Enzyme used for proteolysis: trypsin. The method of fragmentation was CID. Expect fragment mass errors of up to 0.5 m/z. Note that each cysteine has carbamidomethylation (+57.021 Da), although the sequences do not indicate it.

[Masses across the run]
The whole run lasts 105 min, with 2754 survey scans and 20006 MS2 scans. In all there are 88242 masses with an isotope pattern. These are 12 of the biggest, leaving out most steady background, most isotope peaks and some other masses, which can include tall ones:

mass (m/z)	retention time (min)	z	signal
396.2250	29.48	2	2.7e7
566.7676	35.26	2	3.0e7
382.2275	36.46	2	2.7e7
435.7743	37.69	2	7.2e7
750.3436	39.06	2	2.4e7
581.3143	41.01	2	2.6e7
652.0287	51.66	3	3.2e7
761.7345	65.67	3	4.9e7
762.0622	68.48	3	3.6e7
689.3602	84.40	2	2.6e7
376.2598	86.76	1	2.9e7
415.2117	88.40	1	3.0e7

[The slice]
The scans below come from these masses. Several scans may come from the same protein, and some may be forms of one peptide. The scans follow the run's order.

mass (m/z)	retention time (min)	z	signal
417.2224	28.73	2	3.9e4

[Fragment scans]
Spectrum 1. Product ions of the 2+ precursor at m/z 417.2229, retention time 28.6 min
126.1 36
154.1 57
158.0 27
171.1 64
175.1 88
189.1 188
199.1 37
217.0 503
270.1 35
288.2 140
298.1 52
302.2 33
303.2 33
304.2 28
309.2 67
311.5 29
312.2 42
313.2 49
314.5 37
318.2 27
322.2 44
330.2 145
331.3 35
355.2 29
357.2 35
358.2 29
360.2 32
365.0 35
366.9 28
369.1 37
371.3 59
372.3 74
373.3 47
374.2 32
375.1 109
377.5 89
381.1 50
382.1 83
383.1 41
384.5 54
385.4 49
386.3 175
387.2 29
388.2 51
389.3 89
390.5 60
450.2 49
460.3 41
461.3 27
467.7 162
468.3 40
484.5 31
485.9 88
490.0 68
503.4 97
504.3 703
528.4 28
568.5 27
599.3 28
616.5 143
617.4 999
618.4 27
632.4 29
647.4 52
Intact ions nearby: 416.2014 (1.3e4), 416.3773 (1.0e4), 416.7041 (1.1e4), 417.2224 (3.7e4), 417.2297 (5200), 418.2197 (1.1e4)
Peaks accounted for:
y1 +R	175.1
y2 +L	288.2
y4 +SE	504.3
y5 +I	617.4
b2 +SE	217.0
b3 +I	330.2
y1-NH3	158.0
b2-H2O	199.1
b3-H2O	312.2
a2	189.1
a3	302.2
y5 M+1	618.4
Candidate peptides:
1. SEISELR (likely, 75%)
2. none of these (long shot, 25%)

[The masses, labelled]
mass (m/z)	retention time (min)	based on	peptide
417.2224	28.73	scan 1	SEISELR (uncertain)